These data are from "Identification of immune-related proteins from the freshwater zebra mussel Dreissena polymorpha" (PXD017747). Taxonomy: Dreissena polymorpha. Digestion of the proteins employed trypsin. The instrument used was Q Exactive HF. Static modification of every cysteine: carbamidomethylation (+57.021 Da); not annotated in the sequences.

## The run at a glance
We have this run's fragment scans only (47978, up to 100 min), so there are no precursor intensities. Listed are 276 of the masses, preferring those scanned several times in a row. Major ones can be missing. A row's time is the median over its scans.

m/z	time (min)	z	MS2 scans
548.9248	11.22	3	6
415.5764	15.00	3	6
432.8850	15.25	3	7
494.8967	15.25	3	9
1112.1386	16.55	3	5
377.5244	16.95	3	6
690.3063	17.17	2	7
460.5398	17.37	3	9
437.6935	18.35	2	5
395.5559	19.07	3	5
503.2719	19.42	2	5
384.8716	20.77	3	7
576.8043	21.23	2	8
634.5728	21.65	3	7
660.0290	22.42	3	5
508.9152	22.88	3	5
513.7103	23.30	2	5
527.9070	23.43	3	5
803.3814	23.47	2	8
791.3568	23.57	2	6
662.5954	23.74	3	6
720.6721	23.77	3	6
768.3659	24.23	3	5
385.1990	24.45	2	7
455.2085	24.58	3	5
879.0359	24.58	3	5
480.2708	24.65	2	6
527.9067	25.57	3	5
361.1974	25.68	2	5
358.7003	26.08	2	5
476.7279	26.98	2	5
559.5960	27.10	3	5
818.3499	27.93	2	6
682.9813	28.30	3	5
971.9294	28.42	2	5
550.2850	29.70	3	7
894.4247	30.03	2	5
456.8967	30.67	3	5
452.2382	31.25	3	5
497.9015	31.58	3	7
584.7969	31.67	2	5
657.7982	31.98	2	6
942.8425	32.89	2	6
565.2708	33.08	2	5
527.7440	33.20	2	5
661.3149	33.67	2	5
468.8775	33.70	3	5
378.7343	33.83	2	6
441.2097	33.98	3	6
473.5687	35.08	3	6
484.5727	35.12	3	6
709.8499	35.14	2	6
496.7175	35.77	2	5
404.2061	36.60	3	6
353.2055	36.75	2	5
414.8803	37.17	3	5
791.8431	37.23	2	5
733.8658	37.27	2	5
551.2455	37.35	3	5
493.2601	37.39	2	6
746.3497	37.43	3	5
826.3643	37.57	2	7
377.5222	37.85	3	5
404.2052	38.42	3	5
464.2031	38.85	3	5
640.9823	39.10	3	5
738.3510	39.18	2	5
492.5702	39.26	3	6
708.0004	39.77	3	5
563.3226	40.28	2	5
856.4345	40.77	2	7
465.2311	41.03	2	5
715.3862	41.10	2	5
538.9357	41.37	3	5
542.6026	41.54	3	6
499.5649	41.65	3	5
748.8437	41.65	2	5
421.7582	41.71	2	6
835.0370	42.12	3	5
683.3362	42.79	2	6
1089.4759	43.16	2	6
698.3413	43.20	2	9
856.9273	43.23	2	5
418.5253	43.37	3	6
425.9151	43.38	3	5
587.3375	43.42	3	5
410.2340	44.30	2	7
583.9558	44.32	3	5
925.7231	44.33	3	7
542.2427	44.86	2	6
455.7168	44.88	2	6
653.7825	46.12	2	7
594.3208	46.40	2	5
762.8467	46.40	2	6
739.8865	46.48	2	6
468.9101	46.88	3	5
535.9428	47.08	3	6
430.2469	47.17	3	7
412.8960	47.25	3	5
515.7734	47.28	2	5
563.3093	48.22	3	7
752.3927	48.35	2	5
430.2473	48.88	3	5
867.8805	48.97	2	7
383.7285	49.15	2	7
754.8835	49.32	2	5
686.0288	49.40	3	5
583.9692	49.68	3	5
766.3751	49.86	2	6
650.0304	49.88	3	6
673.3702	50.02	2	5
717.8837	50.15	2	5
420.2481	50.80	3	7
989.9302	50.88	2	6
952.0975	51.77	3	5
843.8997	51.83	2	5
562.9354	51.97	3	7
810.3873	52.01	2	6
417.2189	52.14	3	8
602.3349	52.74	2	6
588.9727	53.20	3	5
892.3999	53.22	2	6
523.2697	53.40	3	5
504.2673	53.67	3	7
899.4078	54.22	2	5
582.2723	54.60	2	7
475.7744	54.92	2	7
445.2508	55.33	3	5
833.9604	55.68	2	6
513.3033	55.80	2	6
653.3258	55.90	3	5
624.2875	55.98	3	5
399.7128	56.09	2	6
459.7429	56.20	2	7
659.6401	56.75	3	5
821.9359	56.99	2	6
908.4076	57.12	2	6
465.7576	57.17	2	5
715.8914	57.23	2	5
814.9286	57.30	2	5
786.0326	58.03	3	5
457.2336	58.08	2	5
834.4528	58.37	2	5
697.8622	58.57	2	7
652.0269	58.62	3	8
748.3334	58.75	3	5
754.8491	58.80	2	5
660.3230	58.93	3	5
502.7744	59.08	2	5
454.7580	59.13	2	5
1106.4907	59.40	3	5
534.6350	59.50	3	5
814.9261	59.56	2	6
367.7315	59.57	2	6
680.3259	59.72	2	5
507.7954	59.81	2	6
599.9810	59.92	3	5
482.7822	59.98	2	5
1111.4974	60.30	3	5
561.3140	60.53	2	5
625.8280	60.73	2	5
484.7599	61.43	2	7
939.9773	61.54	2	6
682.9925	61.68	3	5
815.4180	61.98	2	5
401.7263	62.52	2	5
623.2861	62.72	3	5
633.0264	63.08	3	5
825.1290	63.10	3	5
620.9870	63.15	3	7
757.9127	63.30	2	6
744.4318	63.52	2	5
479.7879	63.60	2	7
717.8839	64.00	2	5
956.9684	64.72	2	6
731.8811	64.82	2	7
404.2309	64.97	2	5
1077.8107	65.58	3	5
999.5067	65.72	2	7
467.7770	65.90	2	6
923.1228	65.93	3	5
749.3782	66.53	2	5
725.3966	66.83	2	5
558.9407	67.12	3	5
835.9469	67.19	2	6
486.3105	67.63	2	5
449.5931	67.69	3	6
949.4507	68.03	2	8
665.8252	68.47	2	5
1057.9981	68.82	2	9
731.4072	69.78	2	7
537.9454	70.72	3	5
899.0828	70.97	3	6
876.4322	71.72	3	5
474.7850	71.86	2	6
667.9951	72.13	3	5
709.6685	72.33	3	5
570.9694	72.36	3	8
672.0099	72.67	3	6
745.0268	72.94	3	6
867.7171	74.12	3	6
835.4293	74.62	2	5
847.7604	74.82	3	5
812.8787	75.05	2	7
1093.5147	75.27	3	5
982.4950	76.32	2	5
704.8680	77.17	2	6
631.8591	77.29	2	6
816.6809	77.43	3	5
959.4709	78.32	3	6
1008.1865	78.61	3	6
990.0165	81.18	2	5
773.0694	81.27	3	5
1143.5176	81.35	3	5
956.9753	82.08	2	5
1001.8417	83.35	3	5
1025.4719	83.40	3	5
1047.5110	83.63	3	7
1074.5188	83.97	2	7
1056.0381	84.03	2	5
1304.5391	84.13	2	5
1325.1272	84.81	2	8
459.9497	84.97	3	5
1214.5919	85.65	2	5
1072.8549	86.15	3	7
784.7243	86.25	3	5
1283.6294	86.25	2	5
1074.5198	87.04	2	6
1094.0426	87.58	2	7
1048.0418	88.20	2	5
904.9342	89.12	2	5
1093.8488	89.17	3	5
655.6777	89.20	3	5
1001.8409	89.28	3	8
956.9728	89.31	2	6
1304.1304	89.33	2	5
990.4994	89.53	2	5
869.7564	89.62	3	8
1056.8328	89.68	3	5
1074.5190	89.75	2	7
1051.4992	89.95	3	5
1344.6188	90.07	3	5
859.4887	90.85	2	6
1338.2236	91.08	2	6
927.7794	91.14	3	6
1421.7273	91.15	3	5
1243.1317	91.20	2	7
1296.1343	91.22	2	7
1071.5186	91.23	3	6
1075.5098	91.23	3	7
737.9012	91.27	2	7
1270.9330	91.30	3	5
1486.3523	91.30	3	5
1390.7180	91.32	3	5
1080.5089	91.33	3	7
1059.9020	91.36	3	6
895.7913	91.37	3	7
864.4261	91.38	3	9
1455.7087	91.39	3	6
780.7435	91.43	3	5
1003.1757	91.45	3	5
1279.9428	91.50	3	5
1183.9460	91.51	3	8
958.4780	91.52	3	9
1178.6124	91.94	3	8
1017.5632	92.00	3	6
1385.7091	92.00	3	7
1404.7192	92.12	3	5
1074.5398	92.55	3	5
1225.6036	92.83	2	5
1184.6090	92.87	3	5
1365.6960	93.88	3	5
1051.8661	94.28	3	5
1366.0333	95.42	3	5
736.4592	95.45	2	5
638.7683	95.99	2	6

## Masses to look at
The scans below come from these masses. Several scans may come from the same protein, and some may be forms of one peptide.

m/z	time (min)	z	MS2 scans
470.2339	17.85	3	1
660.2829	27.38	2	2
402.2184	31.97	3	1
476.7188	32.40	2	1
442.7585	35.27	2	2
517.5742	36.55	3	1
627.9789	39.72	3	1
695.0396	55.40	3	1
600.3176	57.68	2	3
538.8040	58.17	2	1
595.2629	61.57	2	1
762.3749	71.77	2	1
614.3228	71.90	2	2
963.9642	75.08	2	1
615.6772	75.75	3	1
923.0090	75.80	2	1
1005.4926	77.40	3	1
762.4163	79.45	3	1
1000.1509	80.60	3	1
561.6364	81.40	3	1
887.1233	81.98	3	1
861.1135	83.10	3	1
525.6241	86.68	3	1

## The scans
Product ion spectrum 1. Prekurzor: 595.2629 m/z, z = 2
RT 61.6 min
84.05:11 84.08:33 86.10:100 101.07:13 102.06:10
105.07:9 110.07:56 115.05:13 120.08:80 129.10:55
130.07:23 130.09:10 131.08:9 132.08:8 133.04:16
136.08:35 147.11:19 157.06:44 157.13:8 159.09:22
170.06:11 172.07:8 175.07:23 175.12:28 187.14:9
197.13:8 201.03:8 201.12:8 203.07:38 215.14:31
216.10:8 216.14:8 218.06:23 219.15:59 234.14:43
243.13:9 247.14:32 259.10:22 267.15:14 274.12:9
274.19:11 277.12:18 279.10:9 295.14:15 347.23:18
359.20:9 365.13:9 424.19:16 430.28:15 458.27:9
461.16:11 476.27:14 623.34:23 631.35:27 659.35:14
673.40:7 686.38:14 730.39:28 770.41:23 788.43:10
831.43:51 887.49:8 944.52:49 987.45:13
Fragment ions:
y1	147.11
y2	234.14
y3	347.23
y4	476.27
y5	623.34
y6	770.41
y8	987.45
b2	203.07
y1-H2O	129.10
y1-NH3	130.09
y2-H2O	216.14
y4-H2O	458.27
a2	175.07
int. GCF	365.13
int. FFE	424.19
imm. E-H2O	84.05
imm. K-NH3	84.08
imm. L/I	86.10
imm. E	102.06
imm. F	120.08
imm. C(cam)	133.04
Hits:
1. SDGCFFEISK	very strong
Protein: beta-N-acetylhexosaminidase (DPMN_001001, A0A9D4MGY9)
Likely interfering peptide: FVITANDLAAR (2+), giving y1 175.12, b2 247.14, y4 430.28, y6 659.35, y7 730.39, y8 831.43, y9 944.52

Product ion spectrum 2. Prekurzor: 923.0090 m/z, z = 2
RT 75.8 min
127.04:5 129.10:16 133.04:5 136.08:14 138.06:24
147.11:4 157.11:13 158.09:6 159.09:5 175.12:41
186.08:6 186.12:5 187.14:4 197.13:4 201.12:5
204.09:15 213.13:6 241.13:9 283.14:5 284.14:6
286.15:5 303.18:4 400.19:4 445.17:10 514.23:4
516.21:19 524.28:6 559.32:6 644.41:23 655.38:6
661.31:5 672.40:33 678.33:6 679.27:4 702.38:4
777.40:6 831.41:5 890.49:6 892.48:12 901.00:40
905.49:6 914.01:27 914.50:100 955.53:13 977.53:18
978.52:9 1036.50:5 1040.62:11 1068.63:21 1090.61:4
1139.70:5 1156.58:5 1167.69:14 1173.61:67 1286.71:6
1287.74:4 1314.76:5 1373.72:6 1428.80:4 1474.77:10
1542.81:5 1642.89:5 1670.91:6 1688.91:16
Fragment ions:
y1	175.12
y2	303.18
y5	678.33
y6	777.40
y7	890.49
y9	1173.61
y10	1286.71
y11	1373.72
y12	1474.77
y14	1688.91
b5	559.32
b6	672.40
b8	955.53
b9	1068.63
b10	1167.69
b11	1314.76
b12	1428.80
b13	1542.81
b14	1670.91
y1-H2O	157.11
y1-NH3	158.09
y2-NH3	286.15
y3-NH3	400.19
y4-NH3	514.23
y5-NH3	661.31
y9-NH3	1156.58
b2-NH3	241.13
b6-NH3	655.38
a6	644.41
a9	1040.62
prec-H2O++	914.01
prec-NH3++	914.50
int. SI	201.12
int. PW	284.14
imm. W	159.09
Hits:
1. RTITSIPWIVFNNQR	very strong
Protein: Uncharacterized protein (DPMN_037633, A0A9D4MFQ2)

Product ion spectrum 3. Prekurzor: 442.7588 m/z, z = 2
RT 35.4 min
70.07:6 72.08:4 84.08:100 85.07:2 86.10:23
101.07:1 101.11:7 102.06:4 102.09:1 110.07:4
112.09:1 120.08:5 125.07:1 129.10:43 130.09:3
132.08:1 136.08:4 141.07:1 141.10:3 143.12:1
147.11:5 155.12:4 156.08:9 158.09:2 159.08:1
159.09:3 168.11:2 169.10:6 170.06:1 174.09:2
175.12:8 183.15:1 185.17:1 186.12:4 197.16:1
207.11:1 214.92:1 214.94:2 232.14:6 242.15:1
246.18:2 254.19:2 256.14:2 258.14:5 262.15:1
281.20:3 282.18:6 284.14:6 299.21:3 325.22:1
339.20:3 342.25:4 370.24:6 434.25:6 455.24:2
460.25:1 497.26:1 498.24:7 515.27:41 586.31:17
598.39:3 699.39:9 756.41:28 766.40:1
Fragment ions:
y1	175.12
y2	232.14
y4	515.27
y4++	258.14
y5	586.31
y6	699.39
y7	756.41
b2	186.12
b3	299.21
b4	370.24
y1-NH3	158.09
y4-H2O	497.26
y4-NH3	498.24
b2-H2O	168.11
b2-NH3	169.10
b3-H2O	281.20
b3-NH3	282.18
a1	101.11
a4	342.25
prec-NH3++	434.25
int. GLA	242.15
int. PW-CO	256.14
int. PW	284.14
int. GLAP	339.20
imm. P	70.07
imm. K-NH3	84.08
imm. L/I	86.10
imm. R-NH3	112.09
imm. W	159.09
Hits:
1. KGLAPWGR	very strong
Protein: beta-N-acetylhexosaminidase (DPMN_001001, A0A9D4MGY9)

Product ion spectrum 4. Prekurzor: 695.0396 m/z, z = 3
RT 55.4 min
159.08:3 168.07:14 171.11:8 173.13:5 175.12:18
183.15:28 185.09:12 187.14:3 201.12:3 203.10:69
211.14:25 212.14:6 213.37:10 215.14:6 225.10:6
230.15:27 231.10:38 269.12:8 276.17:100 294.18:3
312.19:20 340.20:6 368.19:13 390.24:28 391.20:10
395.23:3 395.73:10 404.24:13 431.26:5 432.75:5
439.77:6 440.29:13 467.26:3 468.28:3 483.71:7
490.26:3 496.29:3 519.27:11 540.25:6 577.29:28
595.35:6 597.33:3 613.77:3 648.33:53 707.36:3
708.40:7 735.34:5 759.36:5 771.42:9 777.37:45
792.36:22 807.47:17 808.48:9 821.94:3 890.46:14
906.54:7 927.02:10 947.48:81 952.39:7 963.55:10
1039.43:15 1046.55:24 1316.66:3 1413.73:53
Fragment ions:
y1	175.12
y2	276.17
y3	391.20
y4	490.26
y5	577.29
y6	648.33
y7	777.37
y8	890.46
y9	947.48
y10	1046.55
y14	1413.73
y15++	771.42
y16++	821.94
y18++	927.02
b2	231.10
b12++	597.33
y7-H2O	759.36
a2	203.10
int. AS	159.08
int. GL	171.11
int. PL-CO	183.15
int. LT-CO	187.14
int. PL	211.14
int. TK-H2O	212.14
int. LT	215.14
int. TK	230.15
int. PGN	269.12
int. PLT-H2O	294.18
int. PLT	312.19
int. PGNV	368.19
int. PLTK	440.29
int. PGNVV	467.26
Hits:
1. TEPLTKPGNVVGLEASVDTR	very strong
Protein: beta-N-acetylhexosaminidase (DPMN_001001, A0A9D4MGY9)

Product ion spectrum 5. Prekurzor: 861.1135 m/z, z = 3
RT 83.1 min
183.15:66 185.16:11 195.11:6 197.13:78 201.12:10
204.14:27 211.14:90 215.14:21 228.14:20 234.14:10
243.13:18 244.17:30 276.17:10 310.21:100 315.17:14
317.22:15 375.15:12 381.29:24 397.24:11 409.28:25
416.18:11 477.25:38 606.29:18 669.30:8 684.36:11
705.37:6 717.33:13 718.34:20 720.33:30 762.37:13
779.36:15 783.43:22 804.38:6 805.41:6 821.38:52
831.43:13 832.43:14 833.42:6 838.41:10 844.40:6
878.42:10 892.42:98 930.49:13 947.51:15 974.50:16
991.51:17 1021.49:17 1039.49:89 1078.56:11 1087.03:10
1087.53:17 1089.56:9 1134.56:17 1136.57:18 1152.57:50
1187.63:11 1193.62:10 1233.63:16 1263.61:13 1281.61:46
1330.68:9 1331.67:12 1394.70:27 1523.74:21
Fragment ions:
y2	204.14
y3	317.22
y4	477.25
y5	606.29
y6	720.33
y7	821.38
y8	892.42
y9	1039.49
y10	1152.57
y11	1281.61
y12	1394.70
y13	1523.74
y13++	762.37
y19++	1087.03
y20++	1136.57
b2	197.13
b3	310.21
b4	409.28
b8	783.43
b9	930.49
b11	1187.63
y9-H2O	1021.49
y10-H2O	1134.56
y11-H2O	1263.61
a4	381.29
int. PL-CO	183.15
int. PL	211.14
int. EI-CO	215.14
int. EI	243.13
int. FK	276.17
int. STAD	375.15
int. PLVS	397.24
int. ATNE	416.18
y19++ 13C	1087.53
Hits:
1. VPLVSTADFKEIELFATNECLGK	very strong
Protein: beta-N-acetylhexosaminidase (DPMN_001001, A0A9D4MGY9)

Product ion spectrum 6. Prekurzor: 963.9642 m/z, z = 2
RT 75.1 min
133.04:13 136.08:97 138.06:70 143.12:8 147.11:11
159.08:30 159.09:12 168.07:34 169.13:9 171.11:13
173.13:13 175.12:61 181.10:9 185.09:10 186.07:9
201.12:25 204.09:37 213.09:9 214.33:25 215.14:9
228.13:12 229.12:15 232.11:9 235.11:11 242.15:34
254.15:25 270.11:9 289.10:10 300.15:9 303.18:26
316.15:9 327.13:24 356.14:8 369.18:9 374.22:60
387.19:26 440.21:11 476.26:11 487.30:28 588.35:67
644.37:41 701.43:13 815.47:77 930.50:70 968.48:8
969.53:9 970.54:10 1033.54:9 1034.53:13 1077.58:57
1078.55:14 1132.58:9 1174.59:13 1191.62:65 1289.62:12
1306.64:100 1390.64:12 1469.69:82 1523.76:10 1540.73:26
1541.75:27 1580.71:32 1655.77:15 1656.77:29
Fragment ions:
y1	175.12
y2	303.18
y3	374.22
y4	487.30
y5	588.35
y6	701.43
y7	815.47
y8	930.50
y9	1077.58
y10	1191.62
y11	1306.64
y13	1540.73
y14	1655.77
b2	159.08
b4	387.19
y10-NH3	1174.59
y11-NH3	1289.62
b3-H2O	254.15
b4-H2O	369.18
b5-H2O	440.21
int. SI-CO	173.13
int. SI	201.12
int. IT	215.14
int. NI	228.13
int. ID	229.12
int. AY	235.11
int. IDA	300.15
int. SID	316.15
imm. Y	136.08
Hits:
1. ASIDAYDNFDNITLAQR	very strong
Protein: Clathrin heavy chain (DPMN_010657, A0A9D4N2J7)

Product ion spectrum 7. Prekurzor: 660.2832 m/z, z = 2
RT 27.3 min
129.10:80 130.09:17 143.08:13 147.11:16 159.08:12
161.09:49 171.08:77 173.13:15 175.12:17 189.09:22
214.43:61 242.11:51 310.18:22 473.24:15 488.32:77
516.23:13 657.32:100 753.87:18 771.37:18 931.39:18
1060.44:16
Fragment ions:
y1	147.11
y2	310.18
y3	473.24
y5	657.32
y6	771.37
y7	931.39
y8	1060.44
b2	189.09
y1-H2O	129.10
y1-NH3	130.09
b2-H2O	171.08
b3-H2O	242.11
a2	161.09
int. SA	159.08
Hits:
1. TSAECNPSYYK	very strong
Protein: beta-N-acetylhexosaminidase (DPMN_001001, A0A9D4MGY9)

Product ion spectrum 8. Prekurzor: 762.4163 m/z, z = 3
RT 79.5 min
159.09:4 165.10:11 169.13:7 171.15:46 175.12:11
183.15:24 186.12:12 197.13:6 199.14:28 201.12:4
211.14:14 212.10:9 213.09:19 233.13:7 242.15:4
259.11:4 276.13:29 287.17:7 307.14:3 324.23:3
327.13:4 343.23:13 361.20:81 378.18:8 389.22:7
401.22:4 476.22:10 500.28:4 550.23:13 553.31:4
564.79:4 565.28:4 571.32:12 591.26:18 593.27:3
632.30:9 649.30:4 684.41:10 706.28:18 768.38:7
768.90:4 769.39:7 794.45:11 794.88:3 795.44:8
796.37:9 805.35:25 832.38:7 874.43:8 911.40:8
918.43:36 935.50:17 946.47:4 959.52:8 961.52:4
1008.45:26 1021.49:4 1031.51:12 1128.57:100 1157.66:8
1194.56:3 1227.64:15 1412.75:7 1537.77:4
Fragment ions:
y1	175.12
y2	361.20
y3	476.22
y4	591.26
y5	706.28
y6	805.35
y7	918.43
y8	1031.51
y9	1128.57
y9++	564.79
y10	1227.64
y12	1412.75
b2	199.14
b11	1157.66
b13++	684.41
a2	171.15
int. VP-CO	169.13
int. PI-CO	183.15
int. GK	186.12
int. VP	197.13
int. PI	211.14
int. QL	242.15
int. FQ	276.13
int. TGK	287.17
int. PIL	324.23
int. FQL	389.22
int. NTGK	401.22
imm. W	159.09
y9++ 13C	565.28
Hits:
1. VVFQLANTGKVPILVDDDWR	very strong
Protein: beta-N-acetylhexosaminidase (DPMN_001001, A0A9D4MGY9)

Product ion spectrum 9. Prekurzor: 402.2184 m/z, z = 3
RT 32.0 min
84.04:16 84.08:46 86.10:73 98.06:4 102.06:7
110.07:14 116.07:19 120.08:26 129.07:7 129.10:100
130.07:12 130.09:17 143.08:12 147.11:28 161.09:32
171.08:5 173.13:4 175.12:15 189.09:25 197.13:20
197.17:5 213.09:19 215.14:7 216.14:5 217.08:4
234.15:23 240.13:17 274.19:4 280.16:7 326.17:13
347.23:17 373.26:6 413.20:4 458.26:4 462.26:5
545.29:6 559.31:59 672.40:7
Fragment ions:
y1	147.11
y2	234.15
y3	347.23
y4	462.26
y5	559.31
y5++	280.16
y6	672.40
b2	189.09
y1-H2O	129.10
y1-NH3	130.09
y2-H2O	216.14
b2-H2O	171.08
a2	161.09
int. PD	213.09
int. SE	217.08
int. IPD	326.17
int. SEKI	458.26
imm. E-H2O	84.04
imm. K-NH3	84.08
imm. L/I	86.10
imm. E	102.06
Hits:
1. TSSEKIPDLSK	very strong
Protein: Uncharacterized protein (DPMN_153281, A0A9D4J852)

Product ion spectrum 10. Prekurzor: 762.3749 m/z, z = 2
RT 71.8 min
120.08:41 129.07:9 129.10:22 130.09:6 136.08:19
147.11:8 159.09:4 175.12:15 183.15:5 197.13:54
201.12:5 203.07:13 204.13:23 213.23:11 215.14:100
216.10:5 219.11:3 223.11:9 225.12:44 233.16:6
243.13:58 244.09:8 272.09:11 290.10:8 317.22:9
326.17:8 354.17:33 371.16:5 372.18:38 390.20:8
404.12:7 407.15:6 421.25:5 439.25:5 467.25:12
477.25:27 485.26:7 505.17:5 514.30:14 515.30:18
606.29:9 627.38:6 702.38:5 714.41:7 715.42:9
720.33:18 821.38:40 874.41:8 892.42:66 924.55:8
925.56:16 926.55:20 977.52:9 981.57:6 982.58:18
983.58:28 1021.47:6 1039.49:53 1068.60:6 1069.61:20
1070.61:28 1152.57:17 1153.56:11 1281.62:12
Relative to scan 5, this peptide measures about 1057.58 Da lighter. Recurring here: that scan's y4, y5, y6, y7, y8, y9, y10 and y11.
Fragment ions:
y1	147.11
y2	204.13
y3	317.22
y4	477.25
y5	606.29
y6	720.33
y7	821.38
y8	892.42
y9	1039.49
y10	1152.57
y11	1281.62
b2	243.13
b3	372.18
b4	485.26
y1-H2O	129.10
y1-NH3	130.09
y8-H2O	874.41
y9-H2O	1021.47
b2-H2O	225.12
b3-H2O	354.17
b4-H2O	467.25
a2	215.14
int. TN	216.10
int. FA	219.11
int. NE	244.09
int. ELF	390.20
int. NEC	404.12
int. TNEC	505.17
imm. F	120.08
Hits:
1. EIELFATNECLGK	very strong
Protein: beta-N-acetylhexosaminidase (DPMN_001001, A0A9D4MGY9)

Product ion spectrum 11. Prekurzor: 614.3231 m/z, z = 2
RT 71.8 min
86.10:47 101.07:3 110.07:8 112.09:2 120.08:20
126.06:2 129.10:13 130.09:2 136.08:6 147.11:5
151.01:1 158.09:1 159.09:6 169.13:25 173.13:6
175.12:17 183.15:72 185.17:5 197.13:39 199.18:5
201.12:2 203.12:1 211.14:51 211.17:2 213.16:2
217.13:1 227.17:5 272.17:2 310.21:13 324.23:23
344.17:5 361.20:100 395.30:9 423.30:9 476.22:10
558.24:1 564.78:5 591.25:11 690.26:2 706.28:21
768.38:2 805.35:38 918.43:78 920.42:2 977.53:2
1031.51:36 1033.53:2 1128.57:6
Compared with scan 8, the neutral mass is about 1057.60 Da lighter. Shared peaks include that scan's y3, y4, y5, y6, y7, y8, y9 and y9++.
Fragment ions:
y1	175.12
y2	361.20
y3	476.22
y4	591.25
y5	706.28
y6	805.35
y7	918.43
y8	1031.51
y9	1128.57
y9++	564.78
b2	197.13
b3	310.21
b4	423.30
y1-NH3	158.09
y2-NH3	344.17
a2	169.13
a4	395.30
int. PI-CO	183.15
int. LV-CO	185.17
int. IL-CO	199.18
int. PI	211.14
int. LV	213.16
int. IL	227.17
int. PIL	324.23
imm. L/I	86.10
imm. R-NH3	112.09
imm. W	159.09
Hits:
1. VPILVDDDWR	very strong
Protein: beta-N-acetylhexosaminidase (DPMN_001001, A0A9D4MGY9)

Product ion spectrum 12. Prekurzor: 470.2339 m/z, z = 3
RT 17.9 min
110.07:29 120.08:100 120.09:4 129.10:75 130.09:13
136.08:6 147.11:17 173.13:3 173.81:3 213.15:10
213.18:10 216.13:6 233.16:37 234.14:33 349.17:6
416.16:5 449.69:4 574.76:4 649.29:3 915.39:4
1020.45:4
Fragment ions:
y1	147.11
y2	234.14
y3	349.17
y5	649.29
y8	1020.45
y9++	574.76
y1-H2O	129.10
y1-NH3	130.09
y2-H2O	216.13
a2	233.16
int. HYD	416.16
imm. H	110.07
imm. F	120.08
imm. Y	136.08
Hits:
1. FLKENQHYDSK	very strong
Protein: Clathrin heavy chain (DPMN_010657, A0A9D4N2J7)

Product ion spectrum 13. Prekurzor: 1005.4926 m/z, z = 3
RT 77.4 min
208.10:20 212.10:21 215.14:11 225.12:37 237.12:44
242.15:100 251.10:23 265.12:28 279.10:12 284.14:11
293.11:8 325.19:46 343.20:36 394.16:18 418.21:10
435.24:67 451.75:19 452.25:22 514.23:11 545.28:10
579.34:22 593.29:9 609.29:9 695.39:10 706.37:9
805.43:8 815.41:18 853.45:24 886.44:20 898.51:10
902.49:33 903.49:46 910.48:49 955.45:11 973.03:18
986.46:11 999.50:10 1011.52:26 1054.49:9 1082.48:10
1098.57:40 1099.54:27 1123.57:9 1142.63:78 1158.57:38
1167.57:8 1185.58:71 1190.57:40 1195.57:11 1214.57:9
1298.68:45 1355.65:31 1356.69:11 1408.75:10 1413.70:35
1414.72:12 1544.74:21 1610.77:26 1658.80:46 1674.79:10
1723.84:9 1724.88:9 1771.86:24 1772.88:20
Fragment ions:
y3	435.24
y5	695.39
y7	853.45
y8	910.48
y9	1011.52
y10	1098.57
y11	1185.58
y11++	593.29
y12	1298.68
y13	1413.70
y14	1544.74
y15	1658.80
y16	1771.86
y16++	886.44
y21++	1190.57
b2	242.15
b3	343.20
y3-NH3	418.21
y11-H2O	1167.57
y21-CH4SO++	1158.57
b2-NH3	225.12
b3-H2O	325.19
int. TY-CO	237.12
int. TY	265.12
int. YE	293.11
int. TYE	394.16
Hits:
1. LQTYEPLNM[Oxidation]HINMDISSTGGTFLPYR	strong
Protein: beta-N-acetylhexosaminidase (DPMN_001001, A0A9D4MGY9)

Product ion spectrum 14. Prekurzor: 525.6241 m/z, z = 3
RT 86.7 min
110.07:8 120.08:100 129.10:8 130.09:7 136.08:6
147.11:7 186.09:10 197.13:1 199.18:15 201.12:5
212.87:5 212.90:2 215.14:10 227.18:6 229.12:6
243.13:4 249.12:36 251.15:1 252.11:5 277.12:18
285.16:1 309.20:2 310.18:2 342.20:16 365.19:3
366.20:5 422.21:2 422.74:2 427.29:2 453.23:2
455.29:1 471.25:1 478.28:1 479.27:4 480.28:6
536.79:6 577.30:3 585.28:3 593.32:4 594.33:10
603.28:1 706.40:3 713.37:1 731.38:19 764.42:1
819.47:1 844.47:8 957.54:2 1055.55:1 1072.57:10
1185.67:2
Fragment ions:
y1	147.11
y2	310.18
y4	480.28
y5	594.33
y6	731.38
y6++	366.20
y7++	422.74
y8	957.54
y8++	479.27
y9	1072.57
y9++	536.79
y10	1185.67
b2	277.12
b7	844.47
y1-H2O	129.10
y1-NH3	130.09
y5-NH3	577.30
y9-NH3	1055.55
b6-H2O	713.37
a2	249.12
int. LL-CO	199.18
int. LD-CO	201.12
int. EL-CO	215.14
int. LL	227.18
int. LD	229.12
int. EL	243.13
int. IH	251.15
int. HN	252.11
int. NLG	285.16
int. LLD	342.20
int. IHN	365.19
int. HNLG	422.21
imm. H	110.07
imm. F	120.08
imm. Y	136.08
Hits:
1. FELLDLIHNLGYK	very strong
Protein: beta-N-acetylhexosaminidase (DPMN_001001, A0A9D4MGY9)

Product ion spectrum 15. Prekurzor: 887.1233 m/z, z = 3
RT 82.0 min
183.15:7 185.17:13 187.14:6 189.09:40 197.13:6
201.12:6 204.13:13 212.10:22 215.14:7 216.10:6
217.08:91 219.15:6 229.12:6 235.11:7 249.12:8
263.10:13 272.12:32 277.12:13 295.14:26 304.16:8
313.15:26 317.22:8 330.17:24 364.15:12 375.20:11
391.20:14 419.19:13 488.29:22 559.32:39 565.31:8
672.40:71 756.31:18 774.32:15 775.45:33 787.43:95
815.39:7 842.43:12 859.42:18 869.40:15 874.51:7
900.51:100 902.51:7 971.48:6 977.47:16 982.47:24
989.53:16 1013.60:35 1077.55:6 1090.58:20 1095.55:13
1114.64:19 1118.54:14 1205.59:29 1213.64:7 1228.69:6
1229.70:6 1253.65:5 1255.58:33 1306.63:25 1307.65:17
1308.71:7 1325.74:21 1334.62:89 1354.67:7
Fragment ions:
y2	304.16
y3	375.20
y4	488.29
y5	559.32
y6	672.40
y7	787.43
y8	900.51
y9	1013.60
y10	1114.64
y11	1228.69
y12	1325.74
b2	217.08
b3	364.15
b8	977.47
b10	1205.59
b11	1334.62
y12-NH3	1308.71
y21-NH3++	1213.64
b19-H2O++	1077.55
a2	189.09
a11	1306.63
int. TL-CO	187.14
int. TL-H2O	197.13
int. VE-CO	201.12
int. PN	212.10
int. TL	215.14
int. NT	216.10
int. VE	229.12
int. EF-CO	249.12
int. EF	277.12
int. PNT-H2O	295.14
int. PNT	313.15
Hits:
1. SEFENTLRVEEPNTLIDLALAER	very strong
Protein: beta-N-acetylhexosaminidase (DPMN_001001, A0A9D4MGY9)

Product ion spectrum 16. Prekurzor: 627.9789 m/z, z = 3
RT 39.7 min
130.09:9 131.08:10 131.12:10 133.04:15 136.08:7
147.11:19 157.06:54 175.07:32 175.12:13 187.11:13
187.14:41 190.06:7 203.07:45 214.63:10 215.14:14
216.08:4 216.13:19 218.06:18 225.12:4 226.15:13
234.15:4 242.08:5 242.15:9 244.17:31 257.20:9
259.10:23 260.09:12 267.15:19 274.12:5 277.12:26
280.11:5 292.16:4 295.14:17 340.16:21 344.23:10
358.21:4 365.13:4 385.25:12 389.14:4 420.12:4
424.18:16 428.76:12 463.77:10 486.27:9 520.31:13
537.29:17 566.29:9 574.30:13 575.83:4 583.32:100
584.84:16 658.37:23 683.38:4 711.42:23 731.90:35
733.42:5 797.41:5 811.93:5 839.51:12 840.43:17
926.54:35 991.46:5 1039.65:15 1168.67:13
Compared with scan 1, this peptide measures about 692.40 Da heavier. Shared peaks include that scan's b2 and y1. Shifted by that mass: that scan's y2 to 926.54 (y9 here), y4 to 1168.67 (y11 here).
Fragment ions:
y1	147.11
y2	244.17
y3	358.21
y5	486.27
y6	583.32
y6++	292.16
y7	711.42
y8	839.51
y9	926.54
y9++	463.77
y10++	520.31
y11	1168.67
y11++	584.84
y12++	658.37
y13++	731.90
y14++	811.93
y15++	840.43
b2	203.07
b3	260.09
b4	420.12
y1-NH3	130.09
y2-H2O	226.15
y6-NH3	566.29
y11-H2O++	575.83
b3-H2O	242.08
a2	175.07
int. GC-CO	190.06
int. SK	216.13
int. GC	218.06
int. KK	257.20
int. FF-CO	267.15
int. FE	277.12
int. FF	295.14
int. PGAN	340.16
int. SKK	344.23
int. GCF	365.13
int. FFE	424.18
imm. C(cam)	133.04
Hits:
1. SDGCFFEISKKPGANPK	very strong
Protein: beta-N-acetylhexosaminidase (DPMN_001001, A0A9D4MGY9)

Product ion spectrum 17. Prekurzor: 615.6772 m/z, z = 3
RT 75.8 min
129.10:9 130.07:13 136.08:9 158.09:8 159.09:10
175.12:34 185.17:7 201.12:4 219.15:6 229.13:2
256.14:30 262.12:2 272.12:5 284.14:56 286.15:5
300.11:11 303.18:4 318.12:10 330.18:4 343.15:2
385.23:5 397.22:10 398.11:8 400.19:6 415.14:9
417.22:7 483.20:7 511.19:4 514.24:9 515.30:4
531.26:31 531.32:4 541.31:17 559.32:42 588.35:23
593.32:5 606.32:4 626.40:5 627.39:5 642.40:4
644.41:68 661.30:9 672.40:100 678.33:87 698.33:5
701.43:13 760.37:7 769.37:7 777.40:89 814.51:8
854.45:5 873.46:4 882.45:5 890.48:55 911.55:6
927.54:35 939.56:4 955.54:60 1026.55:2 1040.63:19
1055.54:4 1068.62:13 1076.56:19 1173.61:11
Same neutral mass as scan 2, in a different charge state and at about the same time. Recurring here: scan 2's b8, b9, y1, y2, y5, y6, y7 and y9.
Fragment ions:
y1	175.12
y2	303.18
y3	417.22
y5	678.33
y6	777.40
y7	890.48
y8	1076.56
y9	1173.61
b5	559.32
b6	672.40
b7++	385.23
b8	955.54
b9	1068.62
y1-NH3	158.09
y2-NH3	286.15
y3-NH3	400.19
y4-NH3	514.24
y5-NH3	661.30
y6-NH3	760.37
y7-NH3	873.46
b5-H2O	541.31
a5	531.32
a6	644.41
a8	927.54
a9	1040.63
int. SI	201.12
int. PW-CO	256.14
int. FN	262.12
int. PW	284.14
int. IPW	397.22
imm. W	159.09
Hits:
1. RTITSIPWIVFNNQR	very strong
Protein: Uncharacterized protein (DPMN_037633, A0A9D4MFQ2)

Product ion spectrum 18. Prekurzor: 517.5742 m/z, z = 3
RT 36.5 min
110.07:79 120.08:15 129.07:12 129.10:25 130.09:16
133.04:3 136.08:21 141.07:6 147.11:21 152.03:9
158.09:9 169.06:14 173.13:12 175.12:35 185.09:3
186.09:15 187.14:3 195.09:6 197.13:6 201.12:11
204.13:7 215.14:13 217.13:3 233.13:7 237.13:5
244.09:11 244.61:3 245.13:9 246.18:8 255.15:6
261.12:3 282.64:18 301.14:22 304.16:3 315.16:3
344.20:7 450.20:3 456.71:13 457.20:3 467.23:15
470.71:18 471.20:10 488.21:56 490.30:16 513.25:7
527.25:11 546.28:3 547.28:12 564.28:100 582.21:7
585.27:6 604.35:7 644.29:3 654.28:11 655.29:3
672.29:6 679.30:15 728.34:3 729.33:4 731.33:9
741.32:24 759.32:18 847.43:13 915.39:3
Fragment ions:
y1	175.12
y2	304.16
y3	467.23
y4	564.28
y4++	282.64
y5	679.30
b4	488.21
b4++	244.61
b5	585.27
b6	672.29
b7	759.32
y1-NH3	158.09
y3-NH3	450.20
y4-H2O	546.28
b6-H2O	654.28
b7-H2O	741.32
a7	731.33
int. SI-CO	173.13
int. PS	185.09
int. SI	201.12
int. PY-CO	233.13
int. PY	261.12
imm. Y	136.08
Hits:
1. TRDDPSSIDPYER	very strong
Protein: beta-N-acetylhexosaminidase (DPMN_001001, A0A9D4MGY9)

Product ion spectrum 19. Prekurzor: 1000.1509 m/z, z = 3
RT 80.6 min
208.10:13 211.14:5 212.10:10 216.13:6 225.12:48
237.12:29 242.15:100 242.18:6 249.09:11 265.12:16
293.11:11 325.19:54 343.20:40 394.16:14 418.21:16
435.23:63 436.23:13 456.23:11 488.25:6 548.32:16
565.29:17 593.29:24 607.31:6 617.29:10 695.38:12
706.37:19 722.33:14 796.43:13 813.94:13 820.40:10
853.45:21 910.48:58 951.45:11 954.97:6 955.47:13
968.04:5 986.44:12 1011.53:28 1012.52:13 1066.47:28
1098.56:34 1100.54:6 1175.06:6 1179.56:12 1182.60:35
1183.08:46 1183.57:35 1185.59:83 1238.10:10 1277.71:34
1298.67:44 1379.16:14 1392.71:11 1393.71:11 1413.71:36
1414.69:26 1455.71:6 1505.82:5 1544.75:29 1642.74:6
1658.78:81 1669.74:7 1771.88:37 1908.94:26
Against scan 13, this peptide measures about 16.03 Da lighter. Recurring here: that scan's y9, y10, y11, y12, y13, y14, y15 and y16.
Fragment ions:
y3	435.23
y4	548.32
y5	695.38
y6	796.43
y7	853.45
y8	910.48
y9	1011.53
y10	1098.56
y11	1185.59
y12	1298.67
y13	1413.71
y14	1544.75
y15	1658.78
y16	1771.88
y17	1908.94
y17++	954.97
y21++	1182.60
y24++	1379.16
b2	242.15
b3	343.20
y3-NH3	418.21
y22-H2O++	1238.10
b2-NH3	225.12
b3-H2O	325.19
b4-H2O	488.25
b5-H2O	617.29
int. PL	211.14
int. TY-CO	237.12
int. TY	265.12
int. YE	293.11
int. TYE	394.16
int. PLNM	456.23
int. PLNMH	593.29
int. PLNMHI	706.37
y17++ 13C	955.47
Hits:
1. LQTYEPLNMHINMDISSTGGTFLPYR	very strong
Protein: beta-N-acetylhexosaminidase (DPMN_001001, A0A9D4MGY9)

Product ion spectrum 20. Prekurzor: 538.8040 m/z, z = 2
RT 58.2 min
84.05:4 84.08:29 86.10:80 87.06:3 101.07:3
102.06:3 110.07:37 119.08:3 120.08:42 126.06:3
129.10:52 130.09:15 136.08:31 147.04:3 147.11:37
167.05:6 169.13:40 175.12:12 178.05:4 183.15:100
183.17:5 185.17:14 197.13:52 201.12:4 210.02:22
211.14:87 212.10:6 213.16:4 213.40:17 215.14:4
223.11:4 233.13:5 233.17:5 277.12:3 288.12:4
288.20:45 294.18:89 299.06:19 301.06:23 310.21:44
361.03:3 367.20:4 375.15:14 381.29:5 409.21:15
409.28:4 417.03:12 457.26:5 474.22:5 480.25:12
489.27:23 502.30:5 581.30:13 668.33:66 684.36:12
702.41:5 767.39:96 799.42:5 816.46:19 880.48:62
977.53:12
Relative to scan 5, the neutral mass is about 1504.73 Da lighter. Shared peaks include that scan's b2, b3 and b4.
Fragment ions:
y1	147.11
y2	294.18
y3	409.21
y4	480.25
y5	581.30
y6	668.33
y7	767.39
y8	880.48
y9	977.53
y9++	489.27
b2	197.13
b3	310.21
b4	409.28
y1-H2O	129.10
y1-NH3	130.09
a2	169.13
a4	381.29
int. PL-CO	183.15
int. LV-CO	185.17
int. PL	211.14
int. LV	213.16
int. TAD	288.12
int. STAD	375.15
imm. K-NH3	84.08
imm. L/I	86.10
imm. F	120.08
Hits:
1. VPLVSTADFK	very strong
Protein: beta-N-acetylhexosaminidase (DPMN_001001, A0A9D4MGY9)

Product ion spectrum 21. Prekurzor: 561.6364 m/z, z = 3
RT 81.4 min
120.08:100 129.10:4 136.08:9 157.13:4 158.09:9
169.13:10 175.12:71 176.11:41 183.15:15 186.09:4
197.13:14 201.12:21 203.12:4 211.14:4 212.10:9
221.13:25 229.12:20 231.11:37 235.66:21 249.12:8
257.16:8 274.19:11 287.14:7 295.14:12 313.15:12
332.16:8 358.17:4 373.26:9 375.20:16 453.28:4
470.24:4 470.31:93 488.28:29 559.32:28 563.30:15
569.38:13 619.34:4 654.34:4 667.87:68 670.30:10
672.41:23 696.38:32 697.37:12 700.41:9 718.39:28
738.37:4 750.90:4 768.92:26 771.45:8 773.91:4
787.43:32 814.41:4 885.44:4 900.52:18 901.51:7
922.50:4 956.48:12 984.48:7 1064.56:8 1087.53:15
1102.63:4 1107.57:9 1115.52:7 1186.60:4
Relative to scan 15, the neutral mass is about 976.46 Da lighter. The peaks in common include that scan's y3, y4, y5, y6, y7 and y8. Shifted by that mass: that scan's b11 to 358.17 (b3 here).
Fragment ions:
y1	175.12
y3	375.20
y4	488.28
y5	559.32
y6	672.41
y7	787.43
y8	900.52
b2	229.12
b3	358.17
b6	670.30
y1-NH3	158.09
y2-NH3	287.14
a2	201.12
int. PNT-H2O	295.14
int. PNT	313.15
Hits:
1. VEEPNTLIDLALAER	very strong
Protein: beta-N-acetylhexosaminidase (DPMN_001001, A0A9D4MGY9)

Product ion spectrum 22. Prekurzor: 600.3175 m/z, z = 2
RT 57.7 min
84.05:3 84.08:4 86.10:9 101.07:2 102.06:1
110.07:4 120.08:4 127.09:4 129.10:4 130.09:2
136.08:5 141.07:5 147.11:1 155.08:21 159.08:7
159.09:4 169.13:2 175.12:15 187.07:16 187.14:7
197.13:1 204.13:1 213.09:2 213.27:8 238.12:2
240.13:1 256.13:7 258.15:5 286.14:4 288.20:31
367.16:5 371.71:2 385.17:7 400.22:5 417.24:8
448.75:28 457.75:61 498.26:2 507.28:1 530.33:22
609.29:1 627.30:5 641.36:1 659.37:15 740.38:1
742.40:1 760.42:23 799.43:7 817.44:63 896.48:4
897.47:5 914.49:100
Fragment ions:
y1	175.12
y2	288.20
y3	417.24
y4	530.33
y5	659.37
y6	760.42
y7	817.44
y8	914.49
y8++	457.75
y9++	507.28
b2	187.07
b3	286.14
y3-NH3	400.22
y5-H2O	641.36
y6-H2O++	371.71
y7-H2O	799.43
y8-H2O	896.48
y8-NH3	897.47
y8-H2O++	448.75
a2	159.08
a3	258.15
int. PG-CO	127.09
int. PG	155.08
int. VP-CO	169.13
int. VP	197.13
int. PGT-H2O	238.12
int. PGT	256.13
int. PGTE	385.17
int. PGTEIE	627.30
imm. E-H2O	84.05
imm. L/I	86.10
imm. E	102.06
Hits:
1. ADVPGTEIEIR	very strong
Protein: beta-N-acetylhexosaminidase (DPMN_001001, A0A9D4MGY9)

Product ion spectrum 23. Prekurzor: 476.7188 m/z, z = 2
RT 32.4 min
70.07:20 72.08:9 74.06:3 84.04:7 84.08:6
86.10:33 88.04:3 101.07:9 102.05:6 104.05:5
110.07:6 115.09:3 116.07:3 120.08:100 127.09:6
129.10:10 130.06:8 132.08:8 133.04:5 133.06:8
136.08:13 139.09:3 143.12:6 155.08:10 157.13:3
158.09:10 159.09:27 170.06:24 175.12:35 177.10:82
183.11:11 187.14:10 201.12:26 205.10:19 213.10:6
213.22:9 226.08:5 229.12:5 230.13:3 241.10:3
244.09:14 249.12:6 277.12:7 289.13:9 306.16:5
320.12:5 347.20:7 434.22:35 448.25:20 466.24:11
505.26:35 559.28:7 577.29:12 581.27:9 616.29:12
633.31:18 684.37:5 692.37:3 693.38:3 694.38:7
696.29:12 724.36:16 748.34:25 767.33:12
Fragment ions:
y1	175.12
y2	306.16
y4	434.22
y5	505.26
y6	633.31
y7	748.34
b2	205.10
b3	320.12
y1-NH3	158.09
y2-NH3	289.13
y6-NH3	616.29
a2	177.10
int. DQ	244.09
imm. Q-NH3	84.04
imm. D	88.04
imm. Q	101.07
imm. M	104.05
imm. F	120.08
Hits:
1. GFDQAGAMR	very strong
Protein: beta-N-acetylhexosaminidase (DPMN_001001, A0A9D4MGY9)

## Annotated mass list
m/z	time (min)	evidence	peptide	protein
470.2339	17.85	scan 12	FLKENQHYDSK	Clathrin heavy chain (A0A9D4N2J7)
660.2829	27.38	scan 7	TSAECNPSYYK	beta-N-acetylhexosaminidase (A0A9D4MGY9)
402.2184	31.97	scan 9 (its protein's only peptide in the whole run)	TSSEKIPDLSK	Uncharacterized protein (A0A9D4J852) (rests on one peptide)
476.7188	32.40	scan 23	GFDQAGAMR	beta-N-acetylhexosaminidase (A0A9D4MGY9)
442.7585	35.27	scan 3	KGLAPWGR	beta-N-acetylhexosaminidase (A0A9D4MGY9)
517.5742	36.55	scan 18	TRDDPSSIDPYER	beta-N-acetylhexosaminidase (A0A9D4MGY9)
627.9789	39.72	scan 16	SDGCFFEISKKPGANPK	beta-N-acetylhexosaminidase (A0A9D4MGY9)
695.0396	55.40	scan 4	TEPLTKPGNVVGLEASVDTR	beta-N-acetylhexosaminidase (A0A9D4MGY9)
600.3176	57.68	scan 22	ADVPGTEIEIR	beta-N-acetylhexosaminidase (A0A9D4MGY9)
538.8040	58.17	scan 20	VPLVSTADFK	beta-N-acetylhexosaminidase (A0A9D4MGY9)
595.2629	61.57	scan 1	SDGCFFEISK	beta-N-acetylhexosaminidase (A0A9D4MGY9)
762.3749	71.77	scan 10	EIELFATNECLGK	beta-N-acetylhexosaminidase (A0A9D4MGY9)
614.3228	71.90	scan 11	VPILVDDDWR	beta-N-acetylhexosaminidase (A0A9D4MGY9)
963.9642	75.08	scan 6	ASIDAYDNFDNITLAQR	Clathrin heavy chain (A0A9D4N2J7)
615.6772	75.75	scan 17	RTITSIPWIVFNNQR	Uncharacterized protein (A0A9D4MFQ2)
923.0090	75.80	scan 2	RTITSIPWIVFNNQR	Uncharacterized protein (A0A9D4MFQ2)
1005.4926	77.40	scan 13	LQTYEPLNM[Oxidation]HINMDISSTGGTFLPYR	beta-N-acetylhexosaminidase (A0A9D4MGY9)
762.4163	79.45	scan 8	VVFQLANTGKVPILVDDDWR	beta-N-acetylhexosaminidase (A0A9D4MGY9)
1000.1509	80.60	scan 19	LQTYEPLNMHINMDISSTGGTFLPYR	beta-N-acetylhexosaminidase (A0A9D4MGY9)
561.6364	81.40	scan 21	VEEPNTLIDLALAER	beta-N-acetylhexosaminidase (A0A9D4MGY9)
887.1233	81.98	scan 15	SEFENTLRVEEPNTLIDLALAER	beta-N-acetylhexosaminidase (A0A9D4MGY9)
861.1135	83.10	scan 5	VPLVSTADFKEIELFATNECLGK	beta-N-acetylhexosaminidase (A0A9D4MGY9)
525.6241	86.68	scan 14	FELLDLIHNLGYK	beta-N-acetylhexosaminidase (A0A9D4MGY9)

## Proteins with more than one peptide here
- Scans 1, 3, 4, 5, 7, 8, 10, 11, 13, 14, 15, 16, 18, 19, 20, 21, 22 and 23: 17 peptides of beta-N-acetylhexosaminidase (DPMN_001001, A0A9D4MGY9). These scans cover residues 60-79, 105-121, 183-195, 394-427, 572-580, 678-685, 733-758, 765-784, 811-833, 840-852 and 891-901 of its 995 residues.
- Scans 6 and 12: 2 peptides of Clathrin heavy chain (DPMN_010657, A0A9D4N2J7). These scans cover residues 195-205 and 784-800 of its 974 residues.